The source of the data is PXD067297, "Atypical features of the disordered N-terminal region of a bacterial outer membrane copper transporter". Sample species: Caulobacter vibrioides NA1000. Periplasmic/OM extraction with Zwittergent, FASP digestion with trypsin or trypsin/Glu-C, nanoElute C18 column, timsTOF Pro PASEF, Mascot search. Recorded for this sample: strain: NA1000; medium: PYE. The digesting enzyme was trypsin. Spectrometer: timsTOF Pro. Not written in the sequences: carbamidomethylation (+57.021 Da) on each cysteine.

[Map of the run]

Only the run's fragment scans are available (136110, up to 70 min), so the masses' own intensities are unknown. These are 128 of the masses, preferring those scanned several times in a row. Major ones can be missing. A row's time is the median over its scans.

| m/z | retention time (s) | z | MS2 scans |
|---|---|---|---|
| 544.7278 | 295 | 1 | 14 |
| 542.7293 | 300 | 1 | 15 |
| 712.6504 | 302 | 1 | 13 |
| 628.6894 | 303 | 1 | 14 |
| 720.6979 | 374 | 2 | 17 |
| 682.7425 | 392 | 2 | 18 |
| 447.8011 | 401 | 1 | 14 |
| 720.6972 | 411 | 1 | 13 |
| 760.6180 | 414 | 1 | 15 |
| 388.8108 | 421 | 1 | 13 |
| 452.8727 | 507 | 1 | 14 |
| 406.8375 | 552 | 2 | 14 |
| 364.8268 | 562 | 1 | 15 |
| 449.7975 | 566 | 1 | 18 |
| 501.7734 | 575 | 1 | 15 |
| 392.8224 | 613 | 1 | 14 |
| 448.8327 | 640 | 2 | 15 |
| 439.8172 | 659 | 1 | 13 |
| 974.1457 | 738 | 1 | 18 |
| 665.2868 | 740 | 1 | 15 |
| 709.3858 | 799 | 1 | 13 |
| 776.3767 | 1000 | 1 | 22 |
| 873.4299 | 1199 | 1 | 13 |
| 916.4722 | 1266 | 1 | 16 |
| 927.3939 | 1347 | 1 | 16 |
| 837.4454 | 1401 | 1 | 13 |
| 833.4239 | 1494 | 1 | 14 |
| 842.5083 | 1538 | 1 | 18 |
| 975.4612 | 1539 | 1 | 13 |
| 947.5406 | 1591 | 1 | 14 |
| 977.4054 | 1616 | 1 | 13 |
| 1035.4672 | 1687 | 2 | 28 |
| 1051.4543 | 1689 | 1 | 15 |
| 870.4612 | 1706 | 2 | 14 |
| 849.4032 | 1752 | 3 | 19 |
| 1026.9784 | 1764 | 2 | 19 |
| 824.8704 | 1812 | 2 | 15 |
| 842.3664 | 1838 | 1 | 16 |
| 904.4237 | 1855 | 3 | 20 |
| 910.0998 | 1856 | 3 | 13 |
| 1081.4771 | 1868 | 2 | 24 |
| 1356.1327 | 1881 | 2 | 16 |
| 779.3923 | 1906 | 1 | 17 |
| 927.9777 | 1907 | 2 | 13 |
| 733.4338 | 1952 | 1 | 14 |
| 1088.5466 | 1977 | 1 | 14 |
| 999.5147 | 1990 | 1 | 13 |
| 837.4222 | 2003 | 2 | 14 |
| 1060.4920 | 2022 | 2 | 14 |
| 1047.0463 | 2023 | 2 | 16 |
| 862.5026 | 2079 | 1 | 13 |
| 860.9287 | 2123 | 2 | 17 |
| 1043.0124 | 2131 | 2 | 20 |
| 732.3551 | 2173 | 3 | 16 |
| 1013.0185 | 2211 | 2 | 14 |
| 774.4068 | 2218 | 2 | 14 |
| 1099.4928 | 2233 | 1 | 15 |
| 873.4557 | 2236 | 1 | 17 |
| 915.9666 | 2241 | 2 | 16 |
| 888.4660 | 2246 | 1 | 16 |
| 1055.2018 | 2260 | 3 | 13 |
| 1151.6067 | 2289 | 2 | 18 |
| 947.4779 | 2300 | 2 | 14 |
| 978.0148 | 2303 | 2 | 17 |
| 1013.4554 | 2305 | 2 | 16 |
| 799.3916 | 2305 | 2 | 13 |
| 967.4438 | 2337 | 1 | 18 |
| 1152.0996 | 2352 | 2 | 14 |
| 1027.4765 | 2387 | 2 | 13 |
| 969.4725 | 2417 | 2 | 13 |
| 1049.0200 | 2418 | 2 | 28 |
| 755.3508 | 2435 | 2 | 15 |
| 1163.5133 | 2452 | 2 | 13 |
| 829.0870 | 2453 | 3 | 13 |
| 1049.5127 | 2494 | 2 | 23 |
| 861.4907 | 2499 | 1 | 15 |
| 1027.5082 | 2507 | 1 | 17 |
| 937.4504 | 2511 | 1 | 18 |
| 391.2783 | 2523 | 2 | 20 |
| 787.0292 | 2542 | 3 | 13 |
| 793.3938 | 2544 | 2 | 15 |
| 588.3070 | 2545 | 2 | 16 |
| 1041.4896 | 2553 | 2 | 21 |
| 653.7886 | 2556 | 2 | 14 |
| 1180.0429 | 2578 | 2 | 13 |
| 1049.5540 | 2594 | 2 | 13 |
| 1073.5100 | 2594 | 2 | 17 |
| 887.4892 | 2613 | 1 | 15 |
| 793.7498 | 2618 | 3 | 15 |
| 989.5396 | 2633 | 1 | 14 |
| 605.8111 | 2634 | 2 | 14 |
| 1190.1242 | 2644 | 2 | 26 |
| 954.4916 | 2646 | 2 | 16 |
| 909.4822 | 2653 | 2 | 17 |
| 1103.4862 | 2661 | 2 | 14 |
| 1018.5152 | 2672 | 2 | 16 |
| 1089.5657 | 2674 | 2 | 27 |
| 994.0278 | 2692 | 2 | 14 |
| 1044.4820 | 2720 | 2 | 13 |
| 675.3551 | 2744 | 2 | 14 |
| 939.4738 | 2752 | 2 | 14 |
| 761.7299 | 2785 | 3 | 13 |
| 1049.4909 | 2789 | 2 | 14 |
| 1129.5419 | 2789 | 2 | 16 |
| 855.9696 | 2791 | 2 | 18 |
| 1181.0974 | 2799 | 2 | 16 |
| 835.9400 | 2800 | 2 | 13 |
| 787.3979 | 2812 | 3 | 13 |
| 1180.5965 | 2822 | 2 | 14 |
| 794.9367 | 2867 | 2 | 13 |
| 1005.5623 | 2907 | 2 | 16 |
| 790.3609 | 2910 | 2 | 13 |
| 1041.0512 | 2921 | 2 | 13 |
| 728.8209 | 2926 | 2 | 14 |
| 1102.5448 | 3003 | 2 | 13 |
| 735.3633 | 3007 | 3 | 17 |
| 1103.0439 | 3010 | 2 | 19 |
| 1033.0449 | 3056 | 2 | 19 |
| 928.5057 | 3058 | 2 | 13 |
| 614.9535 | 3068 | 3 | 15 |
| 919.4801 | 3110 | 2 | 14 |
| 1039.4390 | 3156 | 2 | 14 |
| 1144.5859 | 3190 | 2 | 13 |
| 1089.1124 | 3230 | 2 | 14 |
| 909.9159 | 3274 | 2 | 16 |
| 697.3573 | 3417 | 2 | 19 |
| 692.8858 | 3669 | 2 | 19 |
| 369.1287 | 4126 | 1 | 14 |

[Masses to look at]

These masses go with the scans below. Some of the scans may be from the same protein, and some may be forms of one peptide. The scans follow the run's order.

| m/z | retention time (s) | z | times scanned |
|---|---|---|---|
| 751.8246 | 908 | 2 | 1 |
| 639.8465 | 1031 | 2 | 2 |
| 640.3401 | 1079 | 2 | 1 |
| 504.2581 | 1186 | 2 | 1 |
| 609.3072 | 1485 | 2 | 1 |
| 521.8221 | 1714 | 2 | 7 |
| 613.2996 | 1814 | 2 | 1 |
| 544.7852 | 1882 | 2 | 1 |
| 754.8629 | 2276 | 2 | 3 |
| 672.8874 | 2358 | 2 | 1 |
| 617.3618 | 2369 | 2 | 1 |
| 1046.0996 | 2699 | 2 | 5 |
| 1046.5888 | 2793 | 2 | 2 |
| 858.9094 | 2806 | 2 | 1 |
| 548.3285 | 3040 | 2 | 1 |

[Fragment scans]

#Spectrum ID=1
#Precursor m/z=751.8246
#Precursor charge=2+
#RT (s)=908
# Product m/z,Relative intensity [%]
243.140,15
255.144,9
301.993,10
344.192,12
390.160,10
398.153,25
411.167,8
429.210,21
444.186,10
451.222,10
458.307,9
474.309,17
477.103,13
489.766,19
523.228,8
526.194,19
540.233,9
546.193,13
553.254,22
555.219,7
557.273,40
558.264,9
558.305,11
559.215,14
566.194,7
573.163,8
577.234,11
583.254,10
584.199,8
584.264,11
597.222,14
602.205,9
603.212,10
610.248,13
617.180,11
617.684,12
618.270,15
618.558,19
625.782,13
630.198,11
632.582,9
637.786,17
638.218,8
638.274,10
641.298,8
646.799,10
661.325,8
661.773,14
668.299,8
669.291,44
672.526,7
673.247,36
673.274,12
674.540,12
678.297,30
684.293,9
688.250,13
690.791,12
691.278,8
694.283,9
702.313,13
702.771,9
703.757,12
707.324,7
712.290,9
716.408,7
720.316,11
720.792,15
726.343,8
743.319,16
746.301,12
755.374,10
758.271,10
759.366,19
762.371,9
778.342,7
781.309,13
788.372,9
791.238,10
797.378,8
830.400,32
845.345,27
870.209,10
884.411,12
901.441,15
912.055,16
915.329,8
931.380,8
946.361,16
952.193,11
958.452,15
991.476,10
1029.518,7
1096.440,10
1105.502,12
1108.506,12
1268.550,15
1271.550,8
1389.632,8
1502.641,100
Peak assignments: 398.153 [y3]; 429.210 [b4]; 451.222 [b9++]; 540.233 [b5-NH3]; 553.254 [b11++]; 557.273 [b5]; 584.199 [y5-H2O]; 602.205 [y5]; 625.782 [b12-H2O++]; 641.298 [b6-NH3]; 669.291 [b13-H2O++]; 673.247 [y6]; 678.297 [b13++]; 743.319 [precursor-NH3++]; 759.366 [b7]; 830.400 [b8]; 845.345 [y8]; 884.411 [b9-NH3]; 901.441 [b9]; 958.452 [b10]; 1105.502 [b11]; 1268.550 [b12]; 1502.641 [precursor]
Suggested sequence: NKGEQTTAAGM[+15.9949]YSE
Probability: 99%

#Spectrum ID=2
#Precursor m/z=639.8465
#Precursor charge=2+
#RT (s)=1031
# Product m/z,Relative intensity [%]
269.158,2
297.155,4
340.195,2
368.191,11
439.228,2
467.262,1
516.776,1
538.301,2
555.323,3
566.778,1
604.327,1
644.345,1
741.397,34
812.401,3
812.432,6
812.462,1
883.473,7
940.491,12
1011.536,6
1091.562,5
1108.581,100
Peak assignments: 297.155 [PAGA internal]; 368.191 [PAAQ internal]; 439.228 [PAAQA internal]; 467.262 [b6]; 538.301 [b7]; 604.327 [y13++]; 644.345 [y6]; 741.397 [y7]; 812.432 [y8]; 883.473 [y9]; 940.491 [y10]; 1011.536 [y11]; 1091.562 [y12-NH3]; 1108.581 [y12]
Suggested sequence: AVPAGAAPAAQAQR
Probability: 99%

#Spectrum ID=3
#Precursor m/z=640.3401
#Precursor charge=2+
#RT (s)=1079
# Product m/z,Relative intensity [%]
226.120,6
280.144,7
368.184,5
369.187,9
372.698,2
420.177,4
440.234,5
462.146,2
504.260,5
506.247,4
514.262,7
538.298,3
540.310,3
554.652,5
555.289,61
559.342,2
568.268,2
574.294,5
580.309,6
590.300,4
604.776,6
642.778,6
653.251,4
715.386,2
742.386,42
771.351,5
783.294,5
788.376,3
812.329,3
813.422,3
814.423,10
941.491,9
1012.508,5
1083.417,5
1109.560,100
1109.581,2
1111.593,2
Peak assignments: 226.120 [PAG internal]; 538.298 [b7]; 555.289 [y12++]; 568.268 [PAAQAQ[+0.9840] internal]; 574.294 [y5]; 742.386 [y7]; 813.422 [y8]; 941.491 [y10]; 1012.508 [y11]; 1109.560 [y12]
Suggested sequence: AVPAGAAPAAQAQ[+0.9840]R
Probability: 45%
Runners-up: AVPAGAAPAAQ[+0.9840]AQR, 45%
The peaks do not settle the modification site.

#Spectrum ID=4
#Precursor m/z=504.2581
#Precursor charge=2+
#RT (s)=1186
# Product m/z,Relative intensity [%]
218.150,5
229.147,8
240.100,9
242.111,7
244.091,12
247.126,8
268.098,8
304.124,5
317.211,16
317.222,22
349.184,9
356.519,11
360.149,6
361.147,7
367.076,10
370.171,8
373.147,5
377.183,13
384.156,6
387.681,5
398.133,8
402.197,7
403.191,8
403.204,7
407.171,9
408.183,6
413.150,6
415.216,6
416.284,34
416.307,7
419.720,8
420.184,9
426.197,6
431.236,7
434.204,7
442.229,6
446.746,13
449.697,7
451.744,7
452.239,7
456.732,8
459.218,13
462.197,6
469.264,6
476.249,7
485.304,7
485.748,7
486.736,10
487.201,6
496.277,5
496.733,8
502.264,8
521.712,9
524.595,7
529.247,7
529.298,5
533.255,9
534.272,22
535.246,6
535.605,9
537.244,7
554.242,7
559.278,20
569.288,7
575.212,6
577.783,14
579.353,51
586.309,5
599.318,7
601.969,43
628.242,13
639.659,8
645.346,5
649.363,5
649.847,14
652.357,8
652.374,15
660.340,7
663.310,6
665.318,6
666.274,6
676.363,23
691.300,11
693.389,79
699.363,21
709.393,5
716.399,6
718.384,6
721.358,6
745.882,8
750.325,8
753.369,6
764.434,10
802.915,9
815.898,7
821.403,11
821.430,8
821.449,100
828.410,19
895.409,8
Peak assignments: 218.150 [y2]; 244.091 [b3]; 317.222 [y3]; 377.183 [NYV internal]; 416.284 [y4]; 446.746 [y9++]; 476.249 [NYVV internal]; 575.212 [b6-NH3]; 579.353 [y5]; 663.310 [a7]; 676.363 [y6-NH3]; 691.300 [b7]; 693.389 [y6]; 764.434 [y7]; 821.449 [y8]
Suggested sequence: DAGANYVVAK
Probability: 99%

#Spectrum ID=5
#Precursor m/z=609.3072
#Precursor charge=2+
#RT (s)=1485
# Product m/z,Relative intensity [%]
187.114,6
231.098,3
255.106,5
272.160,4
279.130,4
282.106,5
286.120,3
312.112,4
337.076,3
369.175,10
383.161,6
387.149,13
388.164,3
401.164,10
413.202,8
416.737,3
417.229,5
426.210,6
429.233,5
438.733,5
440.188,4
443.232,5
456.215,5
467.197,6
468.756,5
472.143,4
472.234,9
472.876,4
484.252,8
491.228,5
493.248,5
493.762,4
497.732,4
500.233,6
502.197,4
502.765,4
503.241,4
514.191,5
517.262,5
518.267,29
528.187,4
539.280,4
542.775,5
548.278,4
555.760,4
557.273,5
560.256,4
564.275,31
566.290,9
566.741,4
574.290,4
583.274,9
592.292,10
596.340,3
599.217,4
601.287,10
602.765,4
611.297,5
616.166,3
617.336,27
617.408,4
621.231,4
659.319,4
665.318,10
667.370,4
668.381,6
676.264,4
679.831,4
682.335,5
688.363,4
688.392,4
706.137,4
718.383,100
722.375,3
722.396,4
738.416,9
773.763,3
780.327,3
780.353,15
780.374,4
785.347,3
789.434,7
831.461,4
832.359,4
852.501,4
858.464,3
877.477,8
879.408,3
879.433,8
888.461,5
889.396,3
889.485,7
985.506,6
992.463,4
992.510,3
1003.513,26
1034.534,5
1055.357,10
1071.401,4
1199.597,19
Peak assignments: 272.160 [GLT internal]; 387.149 [b4]; 493.248 [y10-H2O++]; 500.233 [b5]; 518.267 [y5]; 583.274 [b6-H2O]; 601.287 [b6]; 617.336 [y6]; 682.335 [b7-H2O]; 718.383 [y7]; 831.461 [y8]; 985.506 [y10-H2O]; 1003.513 [y10]
Suggested sequence: DVDGLTVTNAGR
Probability: 99%

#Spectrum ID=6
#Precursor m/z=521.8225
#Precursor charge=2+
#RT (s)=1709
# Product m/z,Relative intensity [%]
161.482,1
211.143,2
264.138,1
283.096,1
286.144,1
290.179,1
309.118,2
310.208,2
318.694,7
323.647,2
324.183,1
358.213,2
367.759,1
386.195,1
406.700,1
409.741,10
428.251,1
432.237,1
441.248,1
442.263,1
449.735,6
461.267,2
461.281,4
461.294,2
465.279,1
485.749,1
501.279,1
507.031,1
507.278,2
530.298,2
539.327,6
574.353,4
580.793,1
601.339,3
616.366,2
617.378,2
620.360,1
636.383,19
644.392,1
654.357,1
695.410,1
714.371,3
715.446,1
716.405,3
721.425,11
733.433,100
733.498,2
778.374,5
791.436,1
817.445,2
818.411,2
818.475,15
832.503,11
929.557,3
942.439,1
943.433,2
Peak assignments: nothing assigned
Suggested sequence: no reliable match

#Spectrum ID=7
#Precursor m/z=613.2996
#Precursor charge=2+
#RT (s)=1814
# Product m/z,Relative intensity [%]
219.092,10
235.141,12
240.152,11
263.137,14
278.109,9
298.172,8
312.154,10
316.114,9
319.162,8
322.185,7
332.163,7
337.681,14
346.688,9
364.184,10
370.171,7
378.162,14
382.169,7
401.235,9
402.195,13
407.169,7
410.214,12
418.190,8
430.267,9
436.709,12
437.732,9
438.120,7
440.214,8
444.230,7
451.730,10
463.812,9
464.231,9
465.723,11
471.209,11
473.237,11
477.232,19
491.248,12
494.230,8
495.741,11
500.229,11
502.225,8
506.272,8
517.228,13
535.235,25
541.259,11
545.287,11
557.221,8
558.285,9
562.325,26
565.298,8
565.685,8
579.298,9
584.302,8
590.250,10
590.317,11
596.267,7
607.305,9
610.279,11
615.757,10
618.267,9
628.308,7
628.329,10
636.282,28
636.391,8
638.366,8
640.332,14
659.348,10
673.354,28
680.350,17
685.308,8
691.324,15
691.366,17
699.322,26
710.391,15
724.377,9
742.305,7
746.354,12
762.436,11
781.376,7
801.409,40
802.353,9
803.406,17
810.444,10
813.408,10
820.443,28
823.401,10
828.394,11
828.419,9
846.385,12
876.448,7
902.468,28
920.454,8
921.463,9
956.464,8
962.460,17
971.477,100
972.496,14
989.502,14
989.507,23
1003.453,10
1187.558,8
Peak assignments: 235.141 [a2]; 263.137 [b2]; 378.162 [YVD internal]; 407.169 [y4]; 418.190 [TQTS internal]; 477.232 [b4]; 491.248 [YVDL internal]; 517.228 [y5-H2O]; 535.235 [y5]; 562.325 [a5]; 590.317 [b5]; 618.267 [y6-H2O]; 636.282 [y6]; 673.354 [b6-H2O]; 691.366 [b6]; 801.409 [b7-H2O]; 846.385 [y8-H2O]; 902.468 [b8-H2O]; 920.454 [b8]; 921.463 [b8 13C]; 989.502 [b9-H2O]
Suggested sequence: VYVDLTQTSAE
Probability: 99%

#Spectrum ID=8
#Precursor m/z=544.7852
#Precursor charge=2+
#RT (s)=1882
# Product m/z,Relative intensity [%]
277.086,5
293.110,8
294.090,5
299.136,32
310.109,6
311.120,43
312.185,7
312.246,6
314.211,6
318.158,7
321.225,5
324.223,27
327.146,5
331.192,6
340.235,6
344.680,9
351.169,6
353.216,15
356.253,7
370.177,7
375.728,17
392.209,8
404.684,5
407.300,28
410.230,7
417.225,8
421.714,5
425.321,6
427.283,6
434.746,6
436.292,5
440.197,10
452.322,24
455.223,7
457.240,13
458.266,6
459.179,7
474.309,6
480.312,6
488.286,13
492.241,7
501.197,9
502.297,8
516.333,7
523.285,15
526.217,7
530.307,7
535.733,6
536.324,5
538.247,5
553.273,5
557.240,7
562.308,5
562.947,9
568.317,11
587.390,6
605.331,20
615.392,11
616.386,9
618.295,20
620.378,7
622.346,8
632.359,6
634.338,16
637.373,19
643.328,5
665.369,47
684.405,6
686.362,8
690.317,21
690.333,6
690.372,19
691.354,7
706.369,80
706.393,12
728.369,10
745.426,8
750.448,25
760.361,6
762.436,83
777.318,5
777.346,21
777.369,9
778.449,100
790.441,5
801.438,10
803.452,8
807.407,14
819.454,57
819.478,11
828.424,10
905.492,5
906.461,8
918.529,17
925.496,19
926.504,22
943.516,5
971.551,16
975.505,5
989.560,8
Peak assignments: 293.110 [y2-H2O]; 299.136 [a2]; 311.120 [y2]; 324.223 [PLI internal]; 452.322 [KPLI internal]; 455.223 [b3]; 502.297 [YKPL internal]; 634.338 [y5]; 665.369 [b5]; 745.426 [y6-NH3]; 750.448 [a6]; 762.436 [y6]; 778.449 [b6]; 925.496 [y7]; 926.504 [y7 13C]
Suggested sequence: YYKPLIYE
Probability: 95%

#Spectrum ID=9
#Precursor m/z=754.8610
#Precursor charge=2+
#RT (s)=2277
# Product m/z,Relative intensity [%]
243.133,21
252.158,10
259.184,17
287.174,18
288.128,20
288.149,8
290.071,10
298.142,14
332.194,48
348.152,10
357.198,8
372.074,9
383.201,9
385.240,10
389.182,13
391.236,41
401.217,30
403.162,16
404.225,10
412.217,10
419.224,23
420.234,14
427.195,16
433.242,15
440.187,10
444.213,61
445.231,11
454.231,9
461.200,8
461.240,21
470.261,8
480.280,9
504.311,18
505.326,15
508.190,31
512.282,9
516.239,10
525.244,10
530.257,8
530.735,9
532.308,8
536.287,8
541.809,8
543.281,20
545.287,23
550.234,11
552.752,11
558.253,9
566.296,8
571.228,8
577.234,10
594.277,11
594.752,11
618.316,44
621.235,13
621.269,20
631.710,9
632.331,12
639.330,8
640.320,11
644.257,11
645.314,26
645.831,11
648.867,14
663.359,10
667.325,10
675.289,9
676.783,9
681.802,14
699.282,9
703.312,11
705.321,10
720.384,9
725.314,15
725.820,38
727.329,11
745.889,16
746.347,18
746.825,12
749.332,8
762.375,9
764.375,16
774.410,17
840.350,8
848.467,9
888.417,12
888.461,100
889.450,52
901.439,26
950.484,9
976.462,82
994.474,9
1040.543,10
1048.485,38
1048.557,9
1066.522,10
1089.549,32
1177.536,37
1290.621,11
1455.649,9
Peak assignments: 332.194 [b3]; 401.217 [FVGP internal]; 403.162 [IEC internal]; 427.195 [y4-NH3]; 433.242 [a4]; 444.213 [y4]; 461.240 [b4]; 516.239 [y9-NH3++]; 543.281 [y5]; 550.234 [FIEC internal]; 621.269 [b5]; 746.347 [precursor-NH3++]; 888.461 [y8]; 1048.485 [y9]; 1177.536 [y10]; 1290.621 [y11]
Suggested sequence: AFIECPTFVGPDR
Probability: 99%
Looks chimeric with: FASIISDGVADGSIR, charge 2, m/z 754.39; its peaks: 532.308 [b5]; 618.316 [y6]; 774.410 [y8]; 976.462 [y10]; 1089.549 [y11]

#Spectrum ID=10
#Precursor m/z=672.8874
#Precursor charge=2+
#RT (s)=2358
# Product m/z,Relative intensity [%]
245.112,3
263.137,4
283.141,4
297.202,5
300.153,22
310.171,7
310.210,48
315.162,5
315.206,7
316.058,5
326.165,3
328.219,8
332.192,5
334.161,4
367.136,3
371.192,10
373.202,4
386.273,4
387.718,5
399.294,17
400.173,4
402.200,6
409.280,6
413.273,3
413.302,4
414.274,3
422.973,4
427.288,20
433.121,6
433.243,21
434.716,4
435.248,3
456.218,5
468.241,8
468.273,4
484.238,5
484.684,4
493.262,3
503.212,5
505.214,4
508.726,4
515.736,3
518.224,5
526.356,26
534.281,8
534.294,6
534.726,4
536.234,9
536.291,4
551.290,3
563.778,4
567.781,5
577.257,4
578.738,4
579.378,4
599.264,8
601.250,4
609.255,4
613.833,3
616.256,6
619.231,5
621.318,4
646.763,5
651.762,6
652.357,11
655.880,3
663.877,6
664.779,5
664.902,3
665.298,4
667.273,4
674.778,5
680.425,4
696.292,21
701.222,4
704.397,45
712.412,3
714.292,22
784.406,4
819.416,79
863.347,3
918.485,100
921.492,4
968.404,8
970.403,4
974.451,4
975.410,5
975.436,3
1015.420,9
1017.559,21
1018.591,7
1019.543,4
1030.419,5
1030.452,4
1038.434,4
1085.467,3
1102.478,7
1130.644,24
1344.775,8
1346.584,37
Peak assignments: 310.210 [b3-H2O]; 315.162 [y3-NH3]; 328.219 [b3]; 332.192 [y3]; 371.192 [VVDG internal]; 399.294 [a4]; 409.280 [b4-H2O]; 413.273 [TLVV internal]; 427.288 [b4]; 433.243 [y4]; 526.356 [b5]; 534.294 [y5]; 663.877 [precursor-H2O++]; 704.397 [y7]; 819.416 [y8]; 918.485 [y9]; 1017.559 [y10]; 1130.644 [y11]; 1344.775 [precursor]
Suggested sequence: LTLVVDGLTTQGK
Probability: 99%

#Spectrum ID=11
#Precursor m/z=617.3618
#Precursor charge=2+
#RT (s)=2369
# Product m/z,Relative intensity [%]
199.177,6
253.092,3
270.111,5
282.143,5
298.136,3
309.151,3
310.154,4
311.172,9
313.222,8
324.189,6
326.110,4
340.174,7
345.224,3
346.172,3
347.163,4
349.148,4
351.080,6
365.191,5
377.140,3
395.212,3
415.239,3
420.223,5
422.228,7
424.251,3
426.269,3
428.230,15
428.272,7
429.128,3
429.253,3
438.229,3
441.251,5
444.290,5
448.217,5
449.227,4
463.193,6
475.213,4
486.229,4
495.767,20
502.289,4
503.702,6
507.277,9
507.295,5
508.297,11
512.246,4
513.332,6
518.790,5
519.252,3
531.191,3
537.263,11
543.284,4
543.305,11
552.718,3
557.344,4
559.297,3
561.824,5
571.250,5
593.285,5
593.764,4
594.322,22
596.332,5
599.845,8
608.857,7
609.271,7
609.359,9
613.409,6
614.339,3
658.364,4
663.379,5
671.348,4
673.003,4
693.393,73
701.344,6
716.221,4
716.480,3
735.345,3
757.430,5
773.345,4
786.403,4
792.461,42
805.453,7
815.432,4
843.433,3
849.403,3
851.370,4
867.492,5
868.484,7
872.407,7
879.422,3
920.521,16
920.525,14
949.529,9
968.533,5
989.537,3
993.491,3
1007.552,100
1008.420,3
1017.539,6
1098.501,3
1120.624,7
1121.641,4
Peak assignments: 349.148 [SGFG internal]; 424.251 [b4-H2O]; 495.767 [y10-NH3++]; 507.295 [y5]; 594.322 [y6]; 693.393 [y7]; 792.461 [y8]; 920.521 [y9]; 989.537 [y10-H2O]; 1007.552 [y10]
Suggested sequence: ILSQVVSGFGVK
Probability: 99%

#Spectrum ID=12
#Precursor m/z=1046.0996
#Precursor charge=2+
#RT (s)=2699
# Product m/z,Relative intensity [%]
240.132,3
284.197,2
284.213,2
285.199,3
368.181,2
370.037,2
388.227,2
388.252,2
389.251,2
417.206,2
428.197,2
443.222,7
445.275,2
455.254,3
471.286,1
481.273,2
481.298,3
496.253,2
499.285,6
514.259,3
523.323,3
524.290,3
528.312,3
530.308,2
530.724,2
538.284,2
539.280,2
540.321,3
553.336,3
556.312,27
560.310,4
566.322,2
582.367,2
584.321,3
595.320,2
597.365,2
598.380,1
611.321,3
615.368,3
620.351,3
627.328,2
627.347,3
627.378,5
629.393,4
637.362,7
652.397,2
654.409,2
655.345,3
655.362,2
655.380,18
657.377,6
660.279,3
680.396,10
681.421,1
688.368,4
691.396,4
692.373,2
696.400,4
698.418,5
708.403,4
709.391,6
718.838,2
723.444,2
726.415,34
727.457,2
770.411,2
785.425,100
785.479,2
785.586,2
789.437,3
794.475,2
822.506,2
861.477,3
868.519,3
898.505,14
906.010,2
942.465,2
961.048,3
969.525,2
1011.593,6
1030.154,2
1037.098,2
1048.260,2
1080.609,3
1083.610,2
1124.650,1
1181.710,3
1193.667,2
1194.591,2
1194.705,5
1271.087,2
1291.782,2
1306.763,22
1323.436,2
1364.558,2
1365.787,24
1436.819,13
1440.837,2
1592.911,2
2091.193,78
Peak assignments: 284.197 [b3]; 388.227 [y3]; 481.273 [b5-H2O]; 499.285 [b5]; 528.312 [a6]; 539.280 [b6-NH3]; 556.312 [b6]; 560.310 [y5]; 627.378 [a7]; 637.362 [b7-H2O]; 655.380 [b7]; 688.368 [y6]; 698.418 [a8]; 708.403 [b8-H2O]; 709.391 [b8-NH3]; 726.415 [b8]; 785.425 [y7]; 898.505 [y8]; 961.048 [y19++]; 1011.593 [y9]; 1037.098 [precursor-H2O++]; 1080.609 [b12]; 1181.710 [y11]; 1193.667 [b13]; 1306.763 [b14]; 1365.787 [y13]; 1436.819 [y14]; 1592.911 [y16]; 2091.193 [precursor]
Suggested sequence: AVLSQGVAPSGILIPQTAVNR
Probability: 99%

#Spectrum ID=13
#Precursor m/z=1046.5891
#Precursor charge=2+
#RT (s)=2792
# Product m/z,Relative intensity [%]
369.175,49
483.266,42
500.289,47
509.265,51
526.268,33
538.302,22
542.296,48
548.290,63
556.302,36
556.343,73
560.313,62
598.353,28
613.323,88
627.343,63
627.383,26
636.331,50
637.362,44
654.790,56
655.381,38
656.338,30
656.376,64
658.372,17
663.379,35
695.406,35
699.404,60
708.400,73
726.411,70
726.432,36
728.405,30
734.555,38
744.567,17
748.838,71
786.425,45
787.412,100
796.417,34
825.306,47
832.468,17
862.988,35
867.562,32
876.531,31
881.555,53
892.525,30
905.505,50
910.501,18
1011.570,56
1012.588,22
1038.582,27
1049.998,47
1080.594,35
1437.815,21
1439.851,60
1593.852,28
Against scan 12, this peptide measures about 0.98 Da heavier. The peaks in common include scan 12's b6, b7, b8, b12 and y5. Shifted by that mass: that scan's y9 to 1012.588, y14 to 1437.815.
Peak assignments: 538.302 [b6-H2O]; 542.296 [y5-H2O]; 556.302 [b6]; 560.313 [y5]; 627.383 [a7]; 637.362 [b7-H2O]; 655.381 [b7]; 708.400 [b8-H2O]; 726.411 [b8]; 786.425 [y7]; 910.501 [b10]; 1012.588 [y9]; 1080.594 [b12]; 1437.815 [y14]
Suggested sequence: AVLSQGVAPSGILIPQ[+0.9840]TAVNR
Probability: 70%
Runners-up: AVLSQGVAPSGILIPQTAVN[+0.9840]R, 15%; another sequence or form, 15%
The peaks do not settle the modification site.

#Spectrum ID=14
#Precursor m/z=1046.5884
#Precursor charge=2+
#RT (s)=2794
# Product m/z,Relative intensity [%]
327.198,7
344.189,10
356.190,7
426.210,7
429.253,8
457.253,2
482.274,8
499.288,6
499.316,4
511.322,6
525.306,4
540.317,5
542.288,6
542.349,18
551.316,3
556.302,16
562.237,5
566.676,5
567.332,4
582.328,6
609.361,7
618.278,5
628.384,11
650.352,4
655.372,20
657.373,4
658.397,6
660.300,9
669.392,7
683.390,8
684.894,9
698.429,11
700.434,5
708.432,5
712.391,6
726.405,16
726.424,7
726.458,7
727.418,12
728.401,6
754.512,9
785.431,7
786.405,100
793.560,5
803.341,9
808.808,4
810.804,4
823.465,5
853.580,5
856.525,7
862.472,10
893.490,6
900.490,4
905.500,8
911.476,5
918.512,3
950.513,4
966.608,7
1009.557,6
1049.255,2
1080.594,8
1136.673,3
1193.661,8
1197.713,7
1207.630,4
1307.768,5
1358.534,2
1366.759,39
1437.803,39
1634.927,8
Compared with scan 12, this peptide measures about 0.98 Da heavier. Shared peaks include that scan's b5, b6, b7, b8, b12 and b13. Moved by the same mass: scan 12's y7 to 786.405, y13 to 1366.759, y14 to 1437.803.
Peak assignments: 356.190 [QGVA internal]; 499.288 [b5]; 556.302 [b6]; 655.372 [b7]; 726.424 [b8]; 786.405 [y7]; 823.465 [b9]; 893.490 [b10-NH3]; 1080.594 [b12]; 1193.661 [b13]; 1366.759 [y13]; 1437.803 [y14]
Suggested sequence: AVLSQGVAPSGILIPQ[+0.9840]TAVNR
Probability: 55%
Runners-up: AVLSQGVAPSGILIPQTAVN[+0.9840]R, 30%; another sequence or form, 15%
The peaks do not settle the modification site.

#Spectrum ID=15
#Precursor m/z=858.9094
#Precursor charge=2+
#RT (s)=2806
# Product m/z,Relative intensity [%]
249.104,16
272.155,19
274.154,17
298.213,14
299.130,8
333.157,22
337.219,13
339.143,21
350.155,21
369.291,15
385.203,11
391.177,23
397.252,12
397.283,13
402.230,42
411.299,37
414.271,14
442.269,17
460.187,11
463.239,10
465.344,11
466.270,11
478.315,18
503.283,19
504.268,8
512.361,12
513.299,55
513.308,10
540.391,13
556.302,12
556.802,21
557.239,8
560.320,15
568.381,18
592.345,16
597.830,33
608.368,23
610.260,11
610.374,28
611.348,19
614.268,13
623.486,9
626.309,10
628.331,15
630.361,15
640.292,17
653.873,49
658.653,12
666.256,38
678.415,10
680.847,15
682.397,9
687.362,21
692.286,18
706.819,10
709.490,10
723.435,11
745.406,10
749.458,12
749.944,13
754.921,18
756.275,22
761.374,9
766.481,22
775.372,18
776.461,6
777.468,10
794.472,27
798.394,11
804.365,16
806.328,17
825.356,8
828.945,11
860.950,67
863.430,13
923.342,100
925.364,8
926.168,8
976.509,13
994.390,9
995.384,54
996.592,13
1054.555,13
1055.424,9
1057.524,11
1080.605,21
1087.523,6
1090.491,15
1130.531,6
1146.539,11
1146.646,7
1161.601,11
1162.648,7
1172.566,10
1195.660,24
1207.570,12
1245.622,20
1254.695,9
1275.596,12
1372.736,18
Peak assignments: 414.271 [a5]; 442.269 [b5]; 592.345 [b7-H2O]; 666.256 [y6]; 723.435 [b8]; 766.481 [a9]; 776.461 [b9-H2O]; 794.472 [b9]; 923.342 [y8]; 994.390 [y9]
Suggested sequence: LASGLPALAPCTPTGCM
Probability: 70%
Runners-up: another sequence or form, 30%

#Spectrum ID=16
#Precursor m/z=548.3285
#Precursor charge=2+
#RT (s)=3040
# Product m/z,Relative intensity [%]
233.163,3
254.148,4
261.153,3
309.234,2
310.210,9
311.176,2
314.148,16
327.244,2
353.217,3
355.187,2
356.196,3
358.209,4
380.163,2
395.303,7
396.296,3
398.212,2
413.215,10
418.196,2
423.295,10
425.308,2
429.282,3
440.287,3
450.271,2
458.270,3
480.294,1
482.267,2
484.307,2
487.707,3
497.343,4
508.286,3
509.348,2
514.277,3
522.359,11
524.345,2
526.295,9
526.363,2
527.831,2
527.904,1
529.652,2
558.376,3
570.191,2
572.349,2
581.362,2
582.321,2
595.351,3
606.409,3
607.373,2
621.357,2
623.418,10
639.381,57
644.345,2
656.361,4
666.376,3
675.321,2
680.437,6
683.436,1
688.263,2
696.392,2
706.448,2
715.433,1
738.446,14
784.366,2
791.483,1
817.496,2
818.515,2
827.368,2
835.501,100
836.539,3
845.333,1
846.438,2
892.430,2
Peak assignments: 233.163 [a2]; 310.210 [IPV internal]; 314.148 [y3]; 358.209 [b3]; 413.215 [y4]; 423.295 [IPVI internal]; 425.308 [VILV internal]; 508.286 [y5-H2O]; 522.359 [PVILV internal]; 526.295 [y5]; 639.381 [y6]; 683.436 [b6]; 738.446 [y7]; 817.496 [y8-H2O]; 835.501 [y8]
Suggested sequence: FIPVILVTGH
Probability: 99%

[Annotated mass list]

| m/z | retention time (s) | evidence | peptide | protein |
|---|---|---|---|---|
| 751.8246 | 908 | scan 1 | NKGEQTTAAGM[+15.9949]YSE | folD |
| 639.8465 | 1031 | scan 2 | AVPAGAAPAAQAQR | Periplasmic multidrug efflux lipoprotein (A0A0H3C5Q7) |
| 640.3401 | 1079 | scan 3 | AVPAGAAPAAQAQ[+0.9840]R (site uncertain) | Periplasmic multidrug efflux lipoprotein (A0A0H3C5Q7) |
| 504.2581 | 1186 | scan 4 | DAGANYVVAK | cleA |
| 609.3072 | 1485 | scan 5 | DVDGLTVTNAGR | folD |
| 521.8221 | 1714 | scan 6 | unknown | - |
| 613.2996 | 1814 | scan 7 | VYVDLTQTSAE | Periplasmic multidrug efflux lipoprotein (A0A0H3C5Q7) |
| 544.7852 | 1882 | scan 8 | YYKPLIYE | rusA |
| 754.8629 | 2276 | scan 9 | AFIECPTFVGPDR | cleA |
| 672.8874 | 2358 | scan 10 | LTLVVDGLTTQGK | rusA |
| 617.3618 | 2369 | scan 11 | ILSQVVSGFGVK | cleA |
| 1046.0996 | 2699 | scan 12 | AVLSQGVAPSGILIPQTAVNR | Periplasmic multidrug efflux lipoprotein (A0A0H3C5Q7) |
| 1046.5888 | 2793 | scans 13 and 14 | AVLSQGVAPSGILIPQ[+0.9840]TAVNR (site uncertain) | Periplasmic multidrug efflux lipoprotein (A0A0H3C5Q7) |
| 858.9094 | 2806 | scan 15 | LASGLPALAPCTPTGCM (uncertain) | folD, if the peptide is right |
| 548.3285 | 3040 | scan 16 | FIPVILVTGH | cleA |

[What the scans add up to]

- Scans 1 and 5: 2 peptides of Bifunctional protein FolD (folD, B8H4A3). These scans cover residues 54-67 and 120-131 of its 297 residues. Scan 15 may belong here too.
- Scans 2, 3, 7, 12, 13 and 14: 3 peptides of Periplasmic multidrug efflux lipoprotein (CCNA_00851, A0A0H3C5Q7). These scans cover residues 214-224, 296-316 and 375-388 of its 388 residues.
- Scans 4, 9, 11 and 16: 4 peptides of Single domain receiver protein CleA (cleA, A0A0H3C5X2). These scans cover residues 30-41, 92-101, 112-121 and 141-153 of its 200 residues.
- Scans 8 and 10: 2 peptides of Endodeoxyribonuclease RusA (rusA, A0A0H3C8F8). These scans cover residues 38-58 of its 146 residues.